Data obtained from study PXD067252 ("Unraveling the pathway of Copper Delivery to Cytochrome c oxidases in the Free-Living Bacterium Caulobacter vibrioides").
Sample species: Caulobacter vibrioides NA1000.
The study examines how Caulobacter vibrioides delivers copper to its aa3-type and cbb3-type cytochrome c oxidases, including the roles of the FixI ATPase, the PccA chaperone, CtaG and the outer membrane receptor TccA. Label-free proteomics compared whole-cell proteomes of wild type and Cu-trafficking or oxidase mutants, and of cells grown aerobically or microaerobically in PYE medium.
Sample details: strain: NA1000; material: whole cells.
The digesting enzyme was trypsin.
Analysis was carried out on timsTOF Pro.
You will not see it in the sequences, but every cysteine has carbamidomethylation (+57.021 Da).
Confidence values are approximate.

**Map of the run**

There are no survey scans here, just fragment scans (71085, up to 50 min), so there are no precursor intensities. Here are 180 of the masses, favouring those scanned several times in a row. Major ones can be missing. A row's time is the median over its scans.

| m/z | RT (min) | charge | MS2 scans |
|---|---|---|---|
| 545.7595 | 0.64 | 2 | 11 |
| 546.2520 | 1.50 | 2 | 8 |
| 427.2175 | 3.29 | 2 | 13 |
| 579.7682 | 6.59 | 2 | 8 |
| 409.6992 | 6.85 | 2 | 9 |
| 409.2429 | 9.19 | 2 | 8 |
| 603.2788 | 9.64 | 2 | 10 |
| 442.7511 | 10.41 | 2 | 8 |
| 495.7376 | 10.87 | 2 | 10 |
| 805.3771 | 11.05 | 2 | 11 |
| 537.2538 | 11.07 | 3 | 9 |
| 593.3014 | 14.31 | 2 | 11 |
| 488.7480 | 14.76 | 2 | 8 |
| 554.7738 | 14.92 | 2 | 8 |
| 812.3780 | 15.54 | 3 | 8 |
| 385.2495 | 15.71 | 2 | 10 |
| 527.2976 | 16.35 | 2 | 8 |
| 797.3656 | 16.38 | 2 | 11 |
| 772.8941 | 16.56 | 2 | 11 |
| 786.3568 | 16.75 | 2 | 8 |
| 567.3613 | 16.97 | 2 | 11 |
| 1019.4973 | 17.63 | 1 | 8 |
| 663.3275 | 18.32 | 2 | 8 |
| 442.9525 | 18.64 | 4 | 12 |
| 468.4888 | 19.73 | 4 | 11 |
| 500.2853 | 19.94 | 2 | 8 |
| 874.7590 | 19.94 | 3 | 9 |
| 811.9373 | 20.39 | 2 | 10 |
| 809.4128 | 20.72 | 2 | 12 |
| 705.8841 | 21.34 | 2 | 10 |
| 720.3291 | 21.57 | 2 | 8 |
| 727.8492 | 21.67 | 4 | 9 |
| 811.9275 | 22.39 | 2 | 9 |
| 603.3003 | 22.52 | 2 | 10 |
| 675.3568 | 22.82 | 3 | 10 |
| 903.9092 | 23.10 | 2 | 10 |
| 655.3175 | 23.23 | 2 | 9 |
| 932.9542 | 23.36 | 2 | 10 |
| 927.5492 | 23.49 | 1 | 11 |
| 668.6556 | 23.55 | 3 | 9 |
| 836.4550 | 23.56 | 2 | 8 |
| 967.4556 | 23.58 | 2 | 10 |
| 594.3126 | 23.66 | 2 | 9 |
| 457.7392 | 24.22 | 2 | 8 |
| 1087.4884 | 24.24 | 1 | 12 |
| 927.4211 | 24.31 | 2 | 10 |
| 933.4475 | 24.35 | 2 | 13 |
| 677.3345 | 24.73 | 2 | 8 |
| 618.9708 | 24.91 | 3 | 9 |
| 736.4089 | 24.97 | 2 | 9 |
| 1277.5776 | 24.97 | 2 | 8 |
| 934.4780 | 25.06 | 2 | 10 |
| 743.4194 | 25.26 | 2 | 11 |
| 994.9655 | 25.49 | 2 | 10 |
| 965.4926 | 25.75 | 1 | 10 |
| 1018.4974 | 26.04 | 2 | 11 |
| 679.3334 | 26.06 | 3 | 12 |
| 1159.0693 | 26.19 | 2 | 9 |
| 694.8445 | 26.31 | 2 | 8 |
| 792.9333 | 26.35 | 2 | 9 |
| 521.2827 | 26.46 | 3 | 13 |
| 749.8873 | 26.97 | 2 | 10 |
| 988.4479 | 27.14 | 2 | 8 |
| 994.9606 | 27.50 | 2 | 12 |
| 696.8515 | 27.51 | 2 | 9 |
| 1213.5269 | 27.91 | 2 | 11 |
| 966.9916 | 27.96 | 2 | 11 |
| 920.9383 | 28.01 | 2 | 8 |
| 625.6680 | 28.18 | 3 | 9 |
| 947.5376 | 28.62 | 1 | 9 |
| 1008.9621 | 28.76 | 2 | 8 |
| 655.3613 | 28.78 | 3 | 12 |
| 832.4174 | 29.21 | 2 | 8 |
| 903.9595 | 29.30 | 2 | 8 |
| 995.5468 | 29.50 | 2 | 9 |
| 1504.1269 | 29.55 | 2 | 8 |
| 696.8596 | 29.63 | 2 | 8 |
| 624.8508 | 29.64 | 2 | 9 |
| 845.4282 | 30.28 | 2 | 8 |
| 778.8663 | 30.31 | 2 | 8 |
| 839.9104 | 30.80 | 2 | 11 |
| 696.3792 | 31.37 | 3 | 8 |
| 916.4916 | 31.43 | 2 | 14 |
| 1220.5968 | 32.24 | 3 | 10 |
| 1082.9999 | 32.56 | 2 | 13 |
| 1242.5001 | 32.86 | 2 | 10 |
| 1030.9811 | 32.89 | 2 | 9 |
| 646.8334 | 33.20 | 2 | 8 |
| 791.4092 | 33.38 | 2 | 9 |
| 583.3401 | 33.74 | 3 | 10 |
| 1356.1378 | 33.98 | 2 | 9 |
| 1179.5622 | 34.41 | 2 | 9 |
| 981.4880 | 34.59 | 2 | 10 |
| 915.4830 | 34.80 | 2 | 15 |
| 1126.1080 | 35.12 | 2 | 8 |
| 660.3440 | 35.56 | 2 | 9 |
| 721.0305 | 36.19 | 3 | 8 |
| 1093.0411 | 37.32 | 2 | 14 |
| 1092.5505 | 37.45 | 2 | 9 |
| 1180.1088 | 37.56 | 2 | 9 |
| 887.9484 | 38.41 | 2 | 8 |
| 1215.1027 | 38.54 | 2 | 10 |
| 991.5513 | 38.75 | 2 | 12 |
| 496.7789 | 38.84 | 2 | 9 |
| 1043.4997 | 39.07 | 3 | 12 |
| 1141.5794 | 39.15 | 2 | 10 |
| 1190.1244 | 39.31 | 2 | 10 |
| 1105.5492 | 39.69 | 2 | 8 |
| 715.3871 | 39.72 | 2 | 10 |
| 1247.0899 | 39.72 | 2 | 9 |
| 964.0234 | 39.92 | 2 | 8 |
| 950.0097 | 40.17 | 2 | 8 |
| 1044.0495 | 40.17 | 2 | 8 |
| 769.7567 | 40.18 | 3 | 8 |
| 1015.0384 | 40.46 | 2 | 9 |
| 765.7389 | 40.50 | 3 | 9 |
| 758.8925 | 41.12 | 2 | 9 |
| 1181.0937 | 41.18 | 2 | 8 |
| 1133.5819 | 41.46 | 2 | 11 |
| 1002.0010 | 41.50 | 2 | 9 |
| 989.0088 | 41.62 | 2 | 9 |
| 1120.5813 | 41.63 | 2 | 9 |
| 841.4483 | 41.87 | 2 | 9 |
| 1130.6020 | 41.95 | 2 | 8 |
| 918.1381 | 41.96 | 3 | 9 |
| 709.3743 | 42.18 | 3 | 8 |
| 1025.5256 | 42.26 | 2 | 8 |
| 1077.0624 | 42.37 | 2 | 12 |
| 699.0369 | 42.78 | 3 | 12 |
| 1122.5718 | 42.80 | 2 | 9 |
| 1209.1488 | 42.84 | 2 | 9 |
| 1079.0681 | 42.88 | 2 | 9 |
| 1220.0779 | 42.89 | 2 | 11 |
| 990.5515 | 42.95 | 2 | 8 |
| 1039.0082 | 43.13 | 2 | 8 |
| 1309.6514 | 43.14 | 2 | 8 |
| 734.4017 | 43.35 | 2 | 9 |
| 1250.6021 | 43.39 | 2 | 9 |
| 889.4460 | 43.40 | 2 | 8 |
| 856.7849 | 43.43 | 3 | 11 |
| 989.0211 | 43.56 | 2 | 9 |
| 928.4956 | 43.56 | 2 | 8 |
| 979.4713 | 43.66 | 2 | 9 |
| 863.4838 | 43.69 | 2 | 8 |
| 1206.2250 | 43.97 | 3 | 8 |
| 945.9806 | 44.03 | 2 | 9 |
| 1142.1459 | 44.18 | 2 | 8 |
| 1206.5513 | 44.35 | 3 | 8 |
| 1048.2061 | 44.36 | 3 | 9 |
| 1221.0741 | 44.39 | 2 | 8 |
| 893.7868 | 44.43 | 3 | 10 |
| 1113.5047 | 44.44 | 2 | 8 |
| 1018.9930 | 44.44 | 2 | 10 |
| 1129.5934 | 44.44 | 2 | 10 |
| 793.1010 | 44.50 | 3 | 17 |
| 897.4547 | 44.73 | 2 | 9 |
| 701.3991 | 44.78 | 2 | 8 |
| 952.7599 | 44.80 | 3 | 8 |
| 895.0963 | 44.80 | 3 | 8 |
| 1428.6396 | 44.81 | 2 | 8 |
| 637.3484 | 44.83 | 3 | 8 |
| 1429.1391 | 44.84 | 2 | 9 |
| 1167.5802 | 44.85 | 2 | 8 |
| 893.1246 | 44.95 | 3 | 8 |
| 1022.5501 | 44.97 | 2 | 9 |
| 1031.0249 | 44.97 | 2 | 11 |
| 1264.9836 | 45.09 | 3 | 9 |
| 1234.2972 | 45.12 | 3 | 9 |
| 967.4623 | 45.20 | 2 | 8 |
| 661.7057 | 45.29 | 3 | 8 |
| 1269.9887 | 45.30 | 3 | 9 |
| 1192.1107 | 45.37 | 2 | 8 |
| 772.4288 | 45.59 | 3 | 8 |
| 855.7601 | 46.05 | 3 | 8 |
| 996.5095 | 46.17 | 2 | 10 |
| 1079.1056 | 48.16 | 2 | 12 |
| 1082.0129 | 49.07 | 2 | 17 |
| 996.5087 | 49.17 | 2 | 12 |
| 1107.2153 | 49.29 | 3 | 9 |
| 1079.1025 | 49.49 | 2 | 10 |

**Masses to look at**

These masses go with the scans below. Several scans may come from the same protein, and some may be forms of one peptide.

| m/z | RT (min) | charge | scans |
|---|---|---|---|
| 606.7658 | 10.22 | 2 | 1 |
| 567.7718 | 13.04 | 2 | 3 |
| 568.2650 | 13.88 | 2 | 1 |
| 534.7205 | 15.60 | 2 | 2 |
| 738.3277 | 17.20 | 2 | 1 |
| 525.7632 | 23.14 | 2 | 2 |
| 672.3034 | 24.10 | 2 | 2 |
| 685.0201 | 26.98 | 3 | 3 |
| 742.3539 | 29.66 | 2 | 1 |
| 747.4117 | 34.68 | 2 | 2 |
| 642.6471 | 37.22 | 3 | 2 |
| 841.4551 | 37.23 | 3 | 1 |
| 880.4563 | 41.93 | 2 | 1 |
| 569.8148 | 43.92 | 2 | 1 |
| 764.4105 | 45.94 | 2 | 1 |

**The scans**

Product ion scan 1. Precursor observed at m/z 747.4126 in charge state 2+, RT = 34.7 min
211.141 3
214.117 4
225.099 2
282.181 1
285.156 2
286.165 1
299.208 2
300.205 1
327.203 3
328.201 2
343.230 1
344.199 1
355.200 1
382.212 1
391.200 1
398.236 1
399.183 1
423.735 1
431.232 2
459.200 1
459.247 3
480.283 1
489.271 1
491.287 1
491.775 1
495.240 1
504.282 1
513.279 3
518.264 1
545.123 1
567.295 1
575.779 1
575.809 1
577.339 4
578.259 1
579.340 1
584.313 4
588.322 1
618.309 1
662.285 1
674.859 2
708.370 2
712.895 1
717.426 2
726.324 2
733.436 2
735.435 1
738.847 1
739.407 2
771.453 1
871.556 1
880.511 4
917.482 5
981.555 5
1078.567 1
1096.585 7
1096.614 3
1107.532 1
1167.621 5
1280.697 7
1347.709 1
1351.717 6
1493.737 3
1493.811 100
Fragment annotation:
480.283,y_4
577.339,y_5
733.436,y_6
880.511,y_7
981.555,y_8
491.287,y_8^2+
1096.585,y_9
1167.621,y_10
584.313,y_10^2+
1280.697,y_11
1351.717,y_12
214.117,b_3
327.203,b_4
398.236,b_5
917.482,b_9
459.247,b_9^2+
1347.709,b_13
299.208,y_3-H2O
1078.567,y_9-H2O
575.809,y_10-NH3^2+
1493.811,prec
431.232,int. PYGI
Best hit: AAALADTFRPYGIK (confidence 99%)
From: Xylan alpha-1,2-glucuronidase (CCNA_02902, A0A0H3CDD7)

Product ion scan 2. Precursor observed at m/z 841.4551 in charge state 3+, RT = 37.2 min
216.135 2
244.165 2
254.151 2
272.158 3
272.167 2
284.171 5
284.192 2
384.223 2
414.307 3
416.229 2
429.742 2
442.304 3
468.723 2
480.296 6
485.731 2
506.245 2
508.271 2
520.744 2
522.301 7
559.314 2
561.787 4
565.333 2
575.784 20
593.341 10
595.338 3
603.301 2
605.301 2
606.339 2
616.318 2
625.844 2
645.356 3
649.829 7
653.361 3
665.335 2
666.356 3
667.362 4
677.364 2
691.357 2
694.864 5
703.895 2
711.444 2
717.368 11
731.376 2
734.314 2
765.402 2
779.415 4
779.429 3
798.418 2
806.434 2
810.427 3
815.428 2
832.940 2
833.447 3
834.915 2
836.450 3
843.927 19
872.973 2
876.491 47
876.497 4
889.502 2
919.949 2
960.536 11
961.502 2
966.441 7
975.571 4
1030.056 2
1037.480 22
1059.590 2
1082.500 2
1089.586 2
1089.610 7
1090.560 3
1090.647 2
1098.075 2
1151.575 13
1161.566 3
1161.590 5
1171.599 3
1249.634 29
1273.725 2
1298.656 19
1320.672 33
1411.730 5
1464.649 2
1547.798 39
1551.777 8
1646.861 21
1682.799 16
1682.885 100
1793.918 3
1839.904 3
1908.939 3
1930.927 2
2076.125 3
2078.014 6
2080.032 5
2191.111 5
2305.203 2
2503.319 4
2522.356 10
Fragment annotation:
284.171,y_2
480.296,y_4
666.356,y_6
779.429,y_7
876.491,y_8
975.571,y_9
1089.610,y_10
1273.725,y_12
966.441,b_9
1037.480,b_10
575.784,b_11^2+
1249.634,b_12
1320.672,b_13
1547.798,b_15
1646.861,b_16
429.742,y_8-H2O^2+
593.341,y_11-NH3^2+
616.318,b_12-H2O^2+
765.402,b_15-H2O^2+
815.428,b_16-NH3^2+
2522.356,prec
Best hit: LTAYHEGGHAIVALNVPLADPVHK (confidence 99%)
From: ATP-dependent zinc metalloprotease FtsH (ftsH, B8H444)
Likely also present: ASIIHAGEVLFEGSPR/2 at m/z 841.95, with b_3 272.158, b_5 522.301, y_11 1161.590, y_12 1298.656, y_13 1411.730

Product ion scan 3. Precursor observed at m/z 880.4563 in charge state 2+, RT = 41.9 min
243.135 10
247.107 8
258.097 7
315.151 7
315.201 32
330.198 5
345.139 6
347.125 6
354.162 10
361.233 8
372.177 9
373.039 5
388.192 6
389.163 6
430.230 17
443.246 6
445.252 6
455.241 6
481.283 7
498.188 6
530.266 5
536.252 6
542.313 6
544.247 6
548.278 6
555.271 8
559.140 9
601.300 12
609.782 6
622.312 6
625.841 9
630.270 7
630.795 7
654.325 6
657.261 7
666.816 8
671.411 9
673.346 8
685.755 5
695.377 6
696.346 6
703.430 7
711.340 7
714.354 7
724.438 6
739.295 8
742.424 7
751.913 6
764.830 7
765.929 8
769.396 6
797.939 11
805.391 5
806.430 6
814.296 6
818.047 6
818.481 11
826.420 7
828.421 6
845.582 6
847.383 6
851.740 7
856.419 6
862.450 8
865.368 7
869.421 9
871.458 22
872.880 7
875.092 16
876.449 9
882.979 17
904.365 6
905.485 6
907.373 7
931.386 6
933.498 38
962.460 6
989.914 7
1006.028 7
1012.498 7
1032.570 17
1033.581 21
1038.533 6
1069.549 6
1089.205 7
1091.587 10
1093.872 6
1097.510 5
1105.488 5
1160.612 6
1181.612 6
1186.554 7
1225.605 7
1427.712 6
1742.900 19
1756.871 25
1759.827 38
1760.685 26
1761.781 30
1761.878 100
Fragment annotation:
315.201,y_3
430.230,y_4
671.411,y_6
818.481,y_7
933.498,y_8
1032.570,y_9
372.177,b_3
742.424,y_13-H2O^2+
354.162,b_3-H2O
1427.712,b_12-H2O
714.354,b_12-H2O^2+
871.458,prec-H2O^2+
1033.581,y_9 13C
Best hit: EELQEVVDFLKDPAK (confidence 99%)
From: ATP-dependent zinc metalloprotease FtsH (ftsH, B8H444)

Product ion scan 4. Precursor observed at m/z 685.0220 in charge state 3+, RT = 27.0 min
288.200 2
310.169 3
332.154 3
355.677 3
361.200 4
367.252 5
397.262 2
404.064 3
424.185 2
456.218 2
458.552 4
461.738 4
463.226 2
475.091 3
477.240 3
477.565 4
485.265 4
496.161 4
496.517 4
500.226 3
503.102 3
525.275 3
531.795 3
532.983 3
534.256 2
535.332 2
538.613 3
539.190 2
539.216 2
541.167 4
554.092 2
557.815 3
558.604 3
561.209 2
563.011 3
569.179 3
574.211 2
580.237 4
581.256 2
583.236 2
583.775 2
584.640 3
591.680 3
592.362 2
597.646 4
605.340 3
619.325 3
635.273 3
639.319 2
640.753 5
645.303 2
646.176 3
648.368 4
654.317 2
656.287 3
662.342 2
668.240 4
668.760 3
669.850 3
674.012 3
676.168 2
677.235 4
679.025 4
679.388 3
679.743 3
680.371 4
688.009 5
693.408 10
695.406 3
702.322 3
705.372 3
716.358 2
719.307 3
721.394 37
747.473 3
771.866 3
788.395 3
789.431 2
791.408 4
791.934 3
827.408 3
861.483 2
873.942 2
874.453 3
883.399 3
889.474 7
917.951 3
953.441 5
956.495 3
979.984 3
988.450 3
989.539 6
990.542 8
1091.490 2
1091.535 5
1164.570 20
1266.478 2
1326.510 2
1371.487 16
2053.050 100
Fragment annotation:
477.240,y_7^2+
534.256,y_8^2+
1164.570,y_9
367.252,b_3
535.332,b_5
592.362,b_6
721.394,b_7
361.200,b_7^2+
889.474,b_9
619.325,b_12^2+
669.850,b_13^2+
456.218,y_3-NH3
485.265,b_10-NH3^2+
693.408,a_7
679.025,prec-H2O^3+
2053.050,prec
Best hit: RPLPAGEPAPNHTLEYYK (confidence 99%)
From: Xylan alpha-1,2-glucuronidase (CCNA_02902, A0A0H3CDD7)

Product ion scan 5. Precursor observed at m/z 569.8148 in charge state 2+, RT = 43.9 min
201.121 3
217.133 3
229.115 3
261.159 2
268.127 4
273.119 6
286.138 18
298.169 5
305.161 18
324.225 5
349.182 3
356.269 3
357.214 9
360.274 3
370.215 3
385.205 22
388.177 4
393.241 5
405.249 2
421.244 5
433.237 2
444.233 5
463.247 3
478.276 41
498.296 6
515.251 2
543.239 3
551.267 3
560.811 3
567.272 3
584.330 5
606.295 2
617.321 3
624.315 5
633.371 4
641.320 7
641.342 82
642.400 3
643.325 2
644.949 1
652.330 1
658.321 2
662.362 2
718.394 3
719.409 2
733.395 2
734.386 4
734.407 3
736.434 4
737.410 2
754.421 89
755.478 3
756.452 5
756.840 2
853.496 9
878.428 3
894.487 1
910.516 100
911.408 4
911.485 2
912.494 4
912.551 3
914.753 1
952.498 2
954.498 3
Fragment annotation:
478.276,y_4
641.342,y_5
754.421,y_6
853.496,y_7
910.516,y_8
229.115,b_2
286.138,b_3
385.205,b_4
498.296,b_5
305.161,y_2-NH3
624.315,y_5-NH3
737.410,y_6-NH3
268.127,b_3-H2O
201.121,a_2
357.214,a_4
560.811,prec-H2O^2+
Best hit: DIGVLYGVFR (confidence 99%)
From: Xylan alpha-1,2-glucuronidase (CCNA_02902, A0A0H3CDD7)

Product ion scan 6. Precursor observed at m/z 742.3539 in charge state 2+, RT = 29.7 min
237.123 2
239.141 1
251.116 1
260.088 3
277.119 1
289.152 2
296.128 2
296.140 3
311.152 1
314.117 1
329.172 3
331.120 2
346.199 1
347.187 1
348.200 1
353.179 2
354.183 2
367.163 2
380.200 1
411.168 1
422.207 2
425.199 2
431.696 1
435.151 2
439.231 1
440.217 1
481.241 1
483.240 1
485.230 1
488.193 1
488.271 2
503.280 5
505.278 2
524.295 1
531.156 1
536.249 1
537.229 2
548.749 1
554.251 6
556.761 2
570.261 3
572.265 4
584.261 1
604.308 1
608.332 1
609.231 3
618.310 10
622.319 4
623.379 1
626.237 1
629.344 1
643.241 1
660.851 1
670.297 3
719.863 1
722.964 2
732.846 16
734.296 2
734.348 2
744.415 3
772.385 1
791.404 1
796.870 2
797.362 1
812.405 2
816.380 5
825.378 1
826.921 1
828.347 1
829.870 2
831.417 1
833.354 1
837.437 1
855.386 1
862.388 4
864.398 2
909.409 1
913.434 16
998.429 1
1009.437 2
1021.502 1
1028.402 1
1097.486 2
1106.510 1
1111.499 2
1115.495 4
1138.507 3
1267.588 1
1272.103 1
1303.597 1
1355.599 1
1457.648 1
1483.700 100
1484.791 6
Fragment annotation:
622.319,y_5
1097.486,y_9
488.271,b_4
862.388,b_7
431.696,b_7^2+
1138.507,b_9
604.308,y_5-H2O
1483.700,prec
Best hit: RMVTMQDFEQAK (confidence 90%)
From: ATP-dependent zinc metalloprotease FtsH (ftsH, B8H444)

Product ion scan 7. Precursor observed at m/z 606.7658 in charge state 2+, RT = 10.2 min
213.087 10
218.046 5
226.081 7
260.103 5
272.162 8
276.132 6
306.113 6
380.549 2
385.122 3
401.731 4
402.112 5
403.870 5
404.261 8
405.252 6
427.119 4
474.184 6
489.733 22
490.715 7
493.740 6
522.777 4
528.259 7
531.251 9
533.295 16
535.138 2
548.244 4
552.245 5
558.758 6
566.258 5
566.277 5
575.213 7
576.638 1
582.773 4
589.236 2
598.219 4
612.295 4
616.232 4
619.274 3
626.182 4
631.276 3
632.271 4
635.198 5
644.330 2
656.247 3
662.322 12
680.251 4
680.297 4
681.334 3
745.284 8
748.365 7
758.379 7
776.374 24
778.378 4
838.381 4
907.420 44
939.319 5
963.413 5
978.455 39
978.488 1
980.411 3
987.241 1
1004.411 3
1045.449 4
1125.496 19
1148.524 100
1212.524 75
Fragment annotation:
533.295,y_4
776.374,y_6
907.420,y_7
978.455,y_8
489.733,y_8^2+
1125.496,y_9
306.113,b_3
644.330,y_5-H2O
758.379,y_6-H2O
745.284,b_7-CH4SO
1212.524,prec
Best hit: SM[+15.9949]AMNEEEKK (confidence 99%)
From: ATP-dependent zinc metalloprotease FtsH (ftsH, B8H444)

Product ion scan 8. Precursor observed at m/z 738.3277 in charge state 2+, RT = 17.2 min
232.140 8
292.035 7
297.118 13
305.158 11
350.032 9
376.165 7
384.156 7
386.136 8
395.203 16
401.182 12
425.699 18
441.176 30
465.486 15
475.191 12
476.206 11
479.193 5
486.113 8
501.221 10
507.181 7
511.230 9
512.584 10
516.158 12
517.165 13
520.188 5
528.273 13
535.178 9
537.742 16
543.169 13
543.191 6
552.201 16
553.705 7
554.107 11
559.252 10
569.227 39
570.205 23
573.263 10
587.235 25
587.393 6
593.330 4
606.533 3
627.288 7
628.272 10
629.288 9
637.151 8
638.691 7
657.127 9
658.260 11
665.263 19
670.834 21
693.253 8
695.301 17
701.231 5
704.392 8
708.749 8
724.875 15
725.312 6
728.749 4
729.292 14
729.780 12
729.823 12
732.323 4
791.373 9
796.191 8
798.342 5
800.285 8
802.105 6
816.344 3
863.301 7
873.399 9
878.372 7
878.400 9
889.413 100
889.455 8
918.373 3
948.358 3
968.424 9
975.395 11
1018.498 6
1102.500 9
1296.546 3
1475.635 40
Fragment annotation:
232.140,y_2
395.203,y_3
889.413,y_8
537.742,y_10^2+
587.235,b_6
384.156,b_4-H2O
441.176,b_5-H2O
569.227,b_6-H2O
570.205,b_6-NH3
729.823,prec-NH3^2+
Best hit: ANSEGQPGPQDYGR (confidence 90%)
From: Xylan alpha-1,2-glucuronidase (CCNA_02902, A0A0H3CDD7)

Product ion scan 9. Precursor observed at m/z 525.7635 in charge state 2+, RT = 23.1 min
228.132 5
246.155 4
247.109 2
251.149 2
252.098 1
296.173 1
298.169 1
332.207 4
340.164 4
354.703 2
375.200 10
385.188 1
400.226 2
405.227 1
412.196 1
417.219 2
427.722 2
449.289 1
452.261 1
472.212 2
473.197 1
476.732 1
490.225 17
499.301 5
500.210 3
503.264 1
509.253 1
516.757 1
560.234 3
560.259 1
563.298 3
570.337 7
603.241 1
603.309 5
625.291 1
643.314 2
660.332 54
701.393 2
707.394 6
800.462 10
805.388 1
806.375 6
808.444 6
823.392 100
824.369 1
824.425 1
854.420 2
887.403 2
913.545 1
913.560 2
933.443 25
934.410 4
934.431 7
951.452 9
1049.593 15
Fragment annotation:
246.155,y_2
375.200,y_3
490.225,y_4
603.309,y_5
660.332,y_6
823.392,y_7
412.196,y_7^2+
951.452,y_8
228.132,b_2
472.212,y_4-H2O
473.197,y_4-NH3
643.314,y_6-NH3
806.375,y_7-NH3
933.443,y_8-H2O
934.431,y_8-NH3
516.757,prec-H2O^2+
Best hit: VQYGLDEAR (confidence 99%)
From: ATP-dependent zinc metalloprotease FtsH (ftsH, B8H444)

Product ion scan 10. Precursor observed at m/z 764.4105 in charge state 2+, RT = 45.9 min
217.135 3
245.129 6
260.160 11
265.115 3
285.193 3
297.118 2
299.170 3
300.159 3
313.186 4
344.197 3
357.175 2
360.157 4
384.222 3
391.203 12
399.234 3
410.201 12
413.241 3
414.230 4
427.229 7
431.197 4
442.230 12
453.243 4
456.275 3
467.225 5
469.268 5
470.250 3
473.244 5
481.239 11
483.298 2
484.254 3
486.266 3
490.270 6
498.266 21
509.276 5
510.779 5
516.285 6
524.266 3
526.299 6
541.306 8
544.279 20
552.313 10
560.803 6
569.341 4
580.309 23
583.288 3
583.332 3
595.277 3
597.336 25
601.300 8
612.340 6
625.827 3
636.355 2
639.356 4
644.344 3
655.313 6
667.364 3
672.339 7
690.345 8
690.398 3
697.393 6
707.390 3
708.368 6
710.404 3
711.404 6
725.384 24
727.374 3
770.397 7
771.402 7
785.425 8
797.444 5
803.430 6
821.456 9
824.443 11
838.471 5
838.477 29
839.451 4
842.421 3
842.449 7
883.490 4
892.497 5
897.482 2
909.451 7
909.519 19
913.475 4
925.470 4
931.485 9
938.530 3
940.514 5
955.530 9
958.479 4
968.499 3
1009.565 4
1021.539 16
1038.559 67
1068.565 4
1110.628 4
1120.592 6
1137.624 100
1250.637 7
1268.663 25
Fragment annotation:
260.160,y_3
391.203,y_4
490.270,y_5
690.345,y_7
803.430,y_8
931.485,y_9
313.186,b_4
427.229,b_5
498.266,b_6
597.336,b_7
725.384,b_8
838.477,b_9
909.519,b_10
1038.559,b_11
1137.624,b_12
1268.663,b_13
601.300,y_6-H2O
672.339,y_7-H2O
785.425,y_8-H2O
913.475,y_9-H2O
410.201,b_5-NH3
481.239,b_6-NH3
580.309,b_7-NH3
707.390,b_8-H2O
708.368,b_8-NH3
821.456,b_9-NH3
892.497,b_10-NH3
1021.539,b_11-NH3
1120.592,b_12-NH3
1250.637,b_13-H2O
285.193,a_4
399.234,a_5
569.341,a_7
217.135,int. ML-CO
245.129,int. ML
299.170,int. ALN
344.197,int. VML
360.157,int. EVM
413.241,int. IAEV
431.197,int. AEVM
442.230,int. QIAE
473.244,int. EVML
Best hit: GAALNAVQIAEVMLGA (confidence 99%)
From: Aspartate-semialdehyde dehydrogenase (asd, A0A0H3CDS9)

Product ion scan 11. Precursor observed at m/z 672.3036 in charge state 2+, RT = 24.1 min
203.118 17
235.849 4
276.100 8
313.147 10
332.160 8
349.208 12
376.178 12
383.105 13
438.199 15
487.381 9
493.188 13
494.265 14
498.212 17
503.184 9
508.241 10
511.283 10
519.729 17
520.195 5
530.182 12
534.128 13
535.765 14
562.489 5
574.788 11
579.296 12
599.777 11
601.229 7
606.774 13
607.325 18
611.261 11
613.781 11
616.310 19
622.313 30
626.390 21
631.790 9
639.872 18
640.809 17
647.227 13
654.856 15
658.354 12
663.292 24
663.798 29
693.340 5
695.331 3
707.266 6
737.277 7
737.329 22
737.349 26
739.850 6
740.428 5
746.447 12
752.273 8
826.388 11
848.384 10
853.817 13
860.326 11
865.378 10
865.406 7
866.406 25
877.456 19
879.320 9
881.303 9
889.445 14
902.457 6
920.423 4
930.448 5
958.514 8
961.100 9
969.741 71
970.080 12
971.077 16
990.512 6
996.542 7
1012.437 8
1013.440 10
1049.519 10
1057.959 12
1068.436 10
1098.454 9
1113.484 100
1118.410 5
Fragment annotation:
622.313,y_5
737.349,y_6
865.406,y_7
1012.437,y_8
1113.484,y_9
606.774,y_10^2+
332.160,b_3
848.384,y_7-NH3
498.212,y_8-NH3^2+
203.118,a_2
663.292,prec-H2O^2+
663.798,prec-NH3^2+
1013.440,y_8 13C
Best hit: MVTM[+15.9949]QDFEQAK (confidence 99%)
From: ATP-dependent zinc metalloprotease FtsH (ftsH, B8H444)

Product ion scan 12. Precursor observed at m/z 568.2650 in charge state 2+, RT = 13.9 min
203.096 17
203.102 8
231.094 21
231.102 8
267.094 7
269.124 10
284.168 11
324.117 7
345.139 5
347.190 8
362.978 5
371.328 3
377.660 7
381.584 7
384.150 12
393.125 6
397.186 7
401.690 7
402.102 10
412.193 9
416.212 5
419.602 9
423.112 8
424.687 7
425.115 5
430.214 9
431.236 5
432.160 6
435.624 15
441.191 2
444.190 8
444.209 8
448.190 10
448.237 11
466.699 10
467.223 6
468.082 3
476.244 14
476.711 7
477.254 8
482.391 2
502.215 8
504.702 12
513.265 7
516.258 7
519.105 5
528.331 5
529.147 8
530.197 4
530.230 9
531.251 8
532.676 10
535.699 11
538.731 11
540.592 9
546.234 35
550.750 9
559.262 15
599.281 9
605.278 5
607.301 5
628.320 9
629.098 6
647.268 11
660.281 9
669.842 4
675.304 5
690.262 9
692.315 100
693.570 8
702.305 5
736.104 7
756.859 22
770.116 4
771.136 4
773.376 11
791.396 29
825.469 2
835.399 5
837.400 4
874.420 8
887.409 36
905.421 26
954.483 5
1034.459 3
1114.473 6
Fragment annotation:
476.244,y_4
605.278,y_5
692.315,y_6
791.396,y_7
905.421,y_8
1034.459,y_9
231.094,b_2
345.139,b_3
444.209,b_4
531.251,b_5
660.281,b_6
675.304,y_6-NH3
773.376,y_7-H2O
887.409,y_8-H2O
203.102,a_2
416.212,a_4
559.262,prec-H2O^2+
Best hit: TQ[+0.9840]NVSEETAR (confidence 98%)
From: ATP-dependent zinc metalloprotease FtsH (ftsH, B8H444)

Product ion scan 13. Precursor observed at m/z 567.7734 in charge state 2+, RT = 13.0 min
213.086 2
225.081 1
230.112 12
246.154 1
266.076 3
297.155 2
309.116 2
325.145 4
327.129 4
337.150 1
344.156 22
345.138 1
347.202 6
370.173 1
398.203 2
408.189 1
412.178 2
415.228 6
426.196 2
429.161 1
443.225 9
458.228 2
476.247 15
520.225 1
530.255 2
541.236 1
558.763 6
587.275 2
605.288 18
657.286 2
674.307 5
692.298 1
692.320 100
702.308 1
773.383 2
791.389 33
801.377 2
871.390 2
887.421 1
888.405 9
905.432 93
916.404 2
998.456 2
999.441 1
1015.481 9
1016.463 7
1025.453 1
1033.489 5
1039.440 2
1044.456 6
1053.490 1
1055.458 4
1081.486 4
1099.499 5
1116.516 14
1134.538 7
Relative to scan 12, this peptide measures about 0.98 Da lighter. Recurring here: that scan's y_4, y_5, y_6, y_7 and y_8. Shifted by that mass: that scan's b_2 to 230.112, b_3 to 344.156, b_4 to 443.225, b_5 to 530.255, y_9 to 1033.489.
Fragment annotation:
246.154,y_2
347.202,y_3
476.247,y_4
605.288,y_5
692.320,y_6
791.389,y_7
905.432,y_8
1033.489,y_9
230.112,b_2
344.156,b_3
443.225,b_4
530.255,b_5
587.275,y_5-H2O
674.307,y_6-H2O
773.383,y_7-H2O
887.421,y_8-H2O
888.405,y_8-NH3
1015.481,y_9-H2O
1016.463,y_9-NH3
213.086,b_2-NH3
327.129,b_3-NH3
426.196,b_4-NH3
415.228,a_4
558.763,prec-H2O^2+
1134.538,prec
Best hit: TQNVSEETAR (confidence 99%)
From: ATP-dependent zinc metalloprotease FtsH (ftsH, B8H444)

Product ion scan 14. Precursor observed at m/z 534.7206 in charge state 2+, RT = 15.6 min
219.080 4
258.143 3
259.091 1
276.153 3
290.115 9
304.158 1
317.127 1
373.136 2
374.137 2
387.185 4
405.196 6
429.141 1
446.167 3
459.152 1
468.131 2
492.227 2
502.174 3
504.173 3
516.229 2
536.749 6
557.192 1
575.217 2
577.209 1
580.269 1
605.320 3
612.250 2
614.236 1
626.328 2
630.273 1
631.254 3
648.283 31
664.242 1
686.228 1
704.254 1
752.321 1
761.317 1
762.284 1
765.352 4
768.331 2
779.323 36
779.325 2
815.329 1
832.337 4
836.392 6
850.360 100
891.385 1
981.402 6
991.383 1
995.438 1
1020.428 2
Fragment annotation:
276.153,y_2
405.196,y_3
648.283,y_5
779.325,y_6
850.360,y_7
981.402,y_8
219.080,b_2
290.115,b_3
664.242,b_6
258.143,y_2-H2O
387.185,y_3-H2O
516.229,y_4-H2O
630.273,y_5-H2O
631.254,y_5-NH3
761.317,y_6-H2O
259.091,int. EE
317.127,int. AMN
373.136,int. NEE
446.167,int. AMNE
502.174,int. NEEE
504.173,int. MNEE
Best hit: SMAMNEEEK (confidence 99%)
From: ATP-dependent zinc metalloprotease FtsH (ftsH, B8H444)

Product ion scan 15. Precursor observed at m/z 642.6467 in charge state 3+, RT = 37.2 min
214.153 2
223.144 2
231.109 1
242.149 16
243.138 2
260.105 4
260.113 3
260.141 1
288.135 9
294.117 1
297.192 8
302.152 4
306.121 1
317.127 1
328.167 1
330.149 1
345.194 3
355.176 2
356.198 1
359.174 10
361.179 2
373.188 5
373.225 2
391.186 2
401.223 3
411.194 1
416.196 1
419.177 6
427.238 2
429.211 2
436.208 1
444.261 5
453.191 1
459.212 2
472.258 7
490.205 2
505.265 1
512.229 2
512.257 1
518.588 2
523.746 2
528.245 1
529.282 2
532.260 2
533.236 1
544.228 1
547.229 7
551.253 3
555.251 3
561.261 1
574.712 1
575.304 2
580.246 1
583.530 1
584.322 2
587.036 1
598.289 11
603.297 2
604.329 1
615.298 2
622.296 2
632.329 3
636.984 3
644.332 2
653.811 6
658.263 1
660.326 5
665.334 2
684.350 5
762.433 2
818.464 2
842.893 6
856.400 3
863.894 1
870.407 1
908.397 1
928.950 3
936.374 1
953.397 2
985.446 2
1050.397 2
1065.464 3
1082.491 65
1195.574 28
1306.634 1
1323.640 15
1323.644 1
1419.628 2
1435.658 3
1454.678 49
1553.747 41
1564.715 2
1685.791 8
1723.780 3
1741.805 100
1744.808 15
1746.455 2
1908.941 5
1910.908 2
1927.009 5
Fragment annotation:
528.245,y_4
684.350,y_5
856.400,y_7
985.446,y_8
1082.491,y_9
1195.574,y_10
598.289,y_10^2+
1323.640,y_11
1454.678,y_12
1553.747,y_13
842.893,y_14^2+
1741.805,y_15
242.149,b_3
373.188,b_4
472.258,b_5
603.297,b_6
260.141,y_2-H2O
391.186,y_6-H2O^2+
1065.464,y_9-NH3
533.236,y_9-NH3^2+
653.811,y_11-NH3^2+
1723.780,y_15-H2O
355.176,b_4-H2O
214.153,a_3
345.194,a_4
444.261,a_5
575.304,a_6
260.105,int. MQ
288.135,int. GMV
302.152,int. LGM
359.174,int. VMQ
401.223,int. LGMV
419.177,int. GMVM
555.251,int. PEGDR
Best hit: ALGMVMQLPEGDRYSMK (confidence 99%)
From: ATP-dependent zinc metalloprotease FtsH (ftsH, B8H444)

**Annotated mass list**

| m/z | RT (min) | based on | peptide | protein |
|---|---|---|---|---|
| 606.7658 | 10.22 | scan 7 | SM[+15.9949]AMNEEEKK | ftsH |
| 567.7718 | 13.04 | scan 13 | TQNVSEETAR | ftsH |
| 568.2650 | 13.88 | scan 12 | TQ[+0.9840]NVSEETAR | ftsH |
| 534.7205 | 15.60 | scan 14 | SMAMNEEEK | ftsH |
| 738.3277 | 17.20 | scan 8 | ANSEGQPGPQDYGR | Xylan alpha-1,2-glucuronidase (A0A0H3CDD7) |
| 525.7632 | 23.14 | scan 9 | VQYGLDEAR | ftsH |
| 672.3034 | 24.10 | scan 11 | MVTM[+15.9949]QDFEQAK | ftsH |
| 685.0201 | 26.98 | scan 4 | RPLPAGEPAPNHTLEYYK | Xylan alpha-1,2-glucuronidase (A0A0H3CDD7) |
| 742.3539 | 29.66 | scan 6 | RMVTMQDFEQAK | ftsH |
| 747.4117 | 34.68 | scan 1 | AAALADTFRPYGIK | Xylan alpha-1,2-glucuronidase (A0A0H3CDD7) |
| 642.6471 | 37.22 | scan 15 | ALGMVMQLPEGDRYSMK | ftsH |
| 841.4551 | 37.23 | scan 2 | LTAYHEGGHAIVALNVPLADPVHK | ftsH |
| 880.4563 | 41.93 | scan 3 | EELQEVVDFLKDPAK | ftsH |
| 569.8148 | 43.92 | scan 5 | DIGVLYGVFR | Xylan alpha-1,2-glucuronidase (A0A0H3CDD7) |
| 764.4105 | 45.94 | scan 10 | GAALNAVQIAEVMLGA | asd |

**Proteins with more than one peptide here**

- Scans 1, 4, 5 and 8: 4 peptides of Xylan alpha-1,2-glucuronidase (CCNA_02902, A0A0H3CDD7). These scans cover residues 131-140, 235-248, 299-312 and 684-701 of its 711 residues.
- Scans 2, 3, 6, 7, 9, 11, 12, 13, 14 and 15: 9 peptides of ATP-dependent zinc metalloprotease FtsH (ftsH, B8H444). These scans cover residues 161-175, 377-388, 399-432, 441-457, 533-542 and 552-560 of its 626 residues.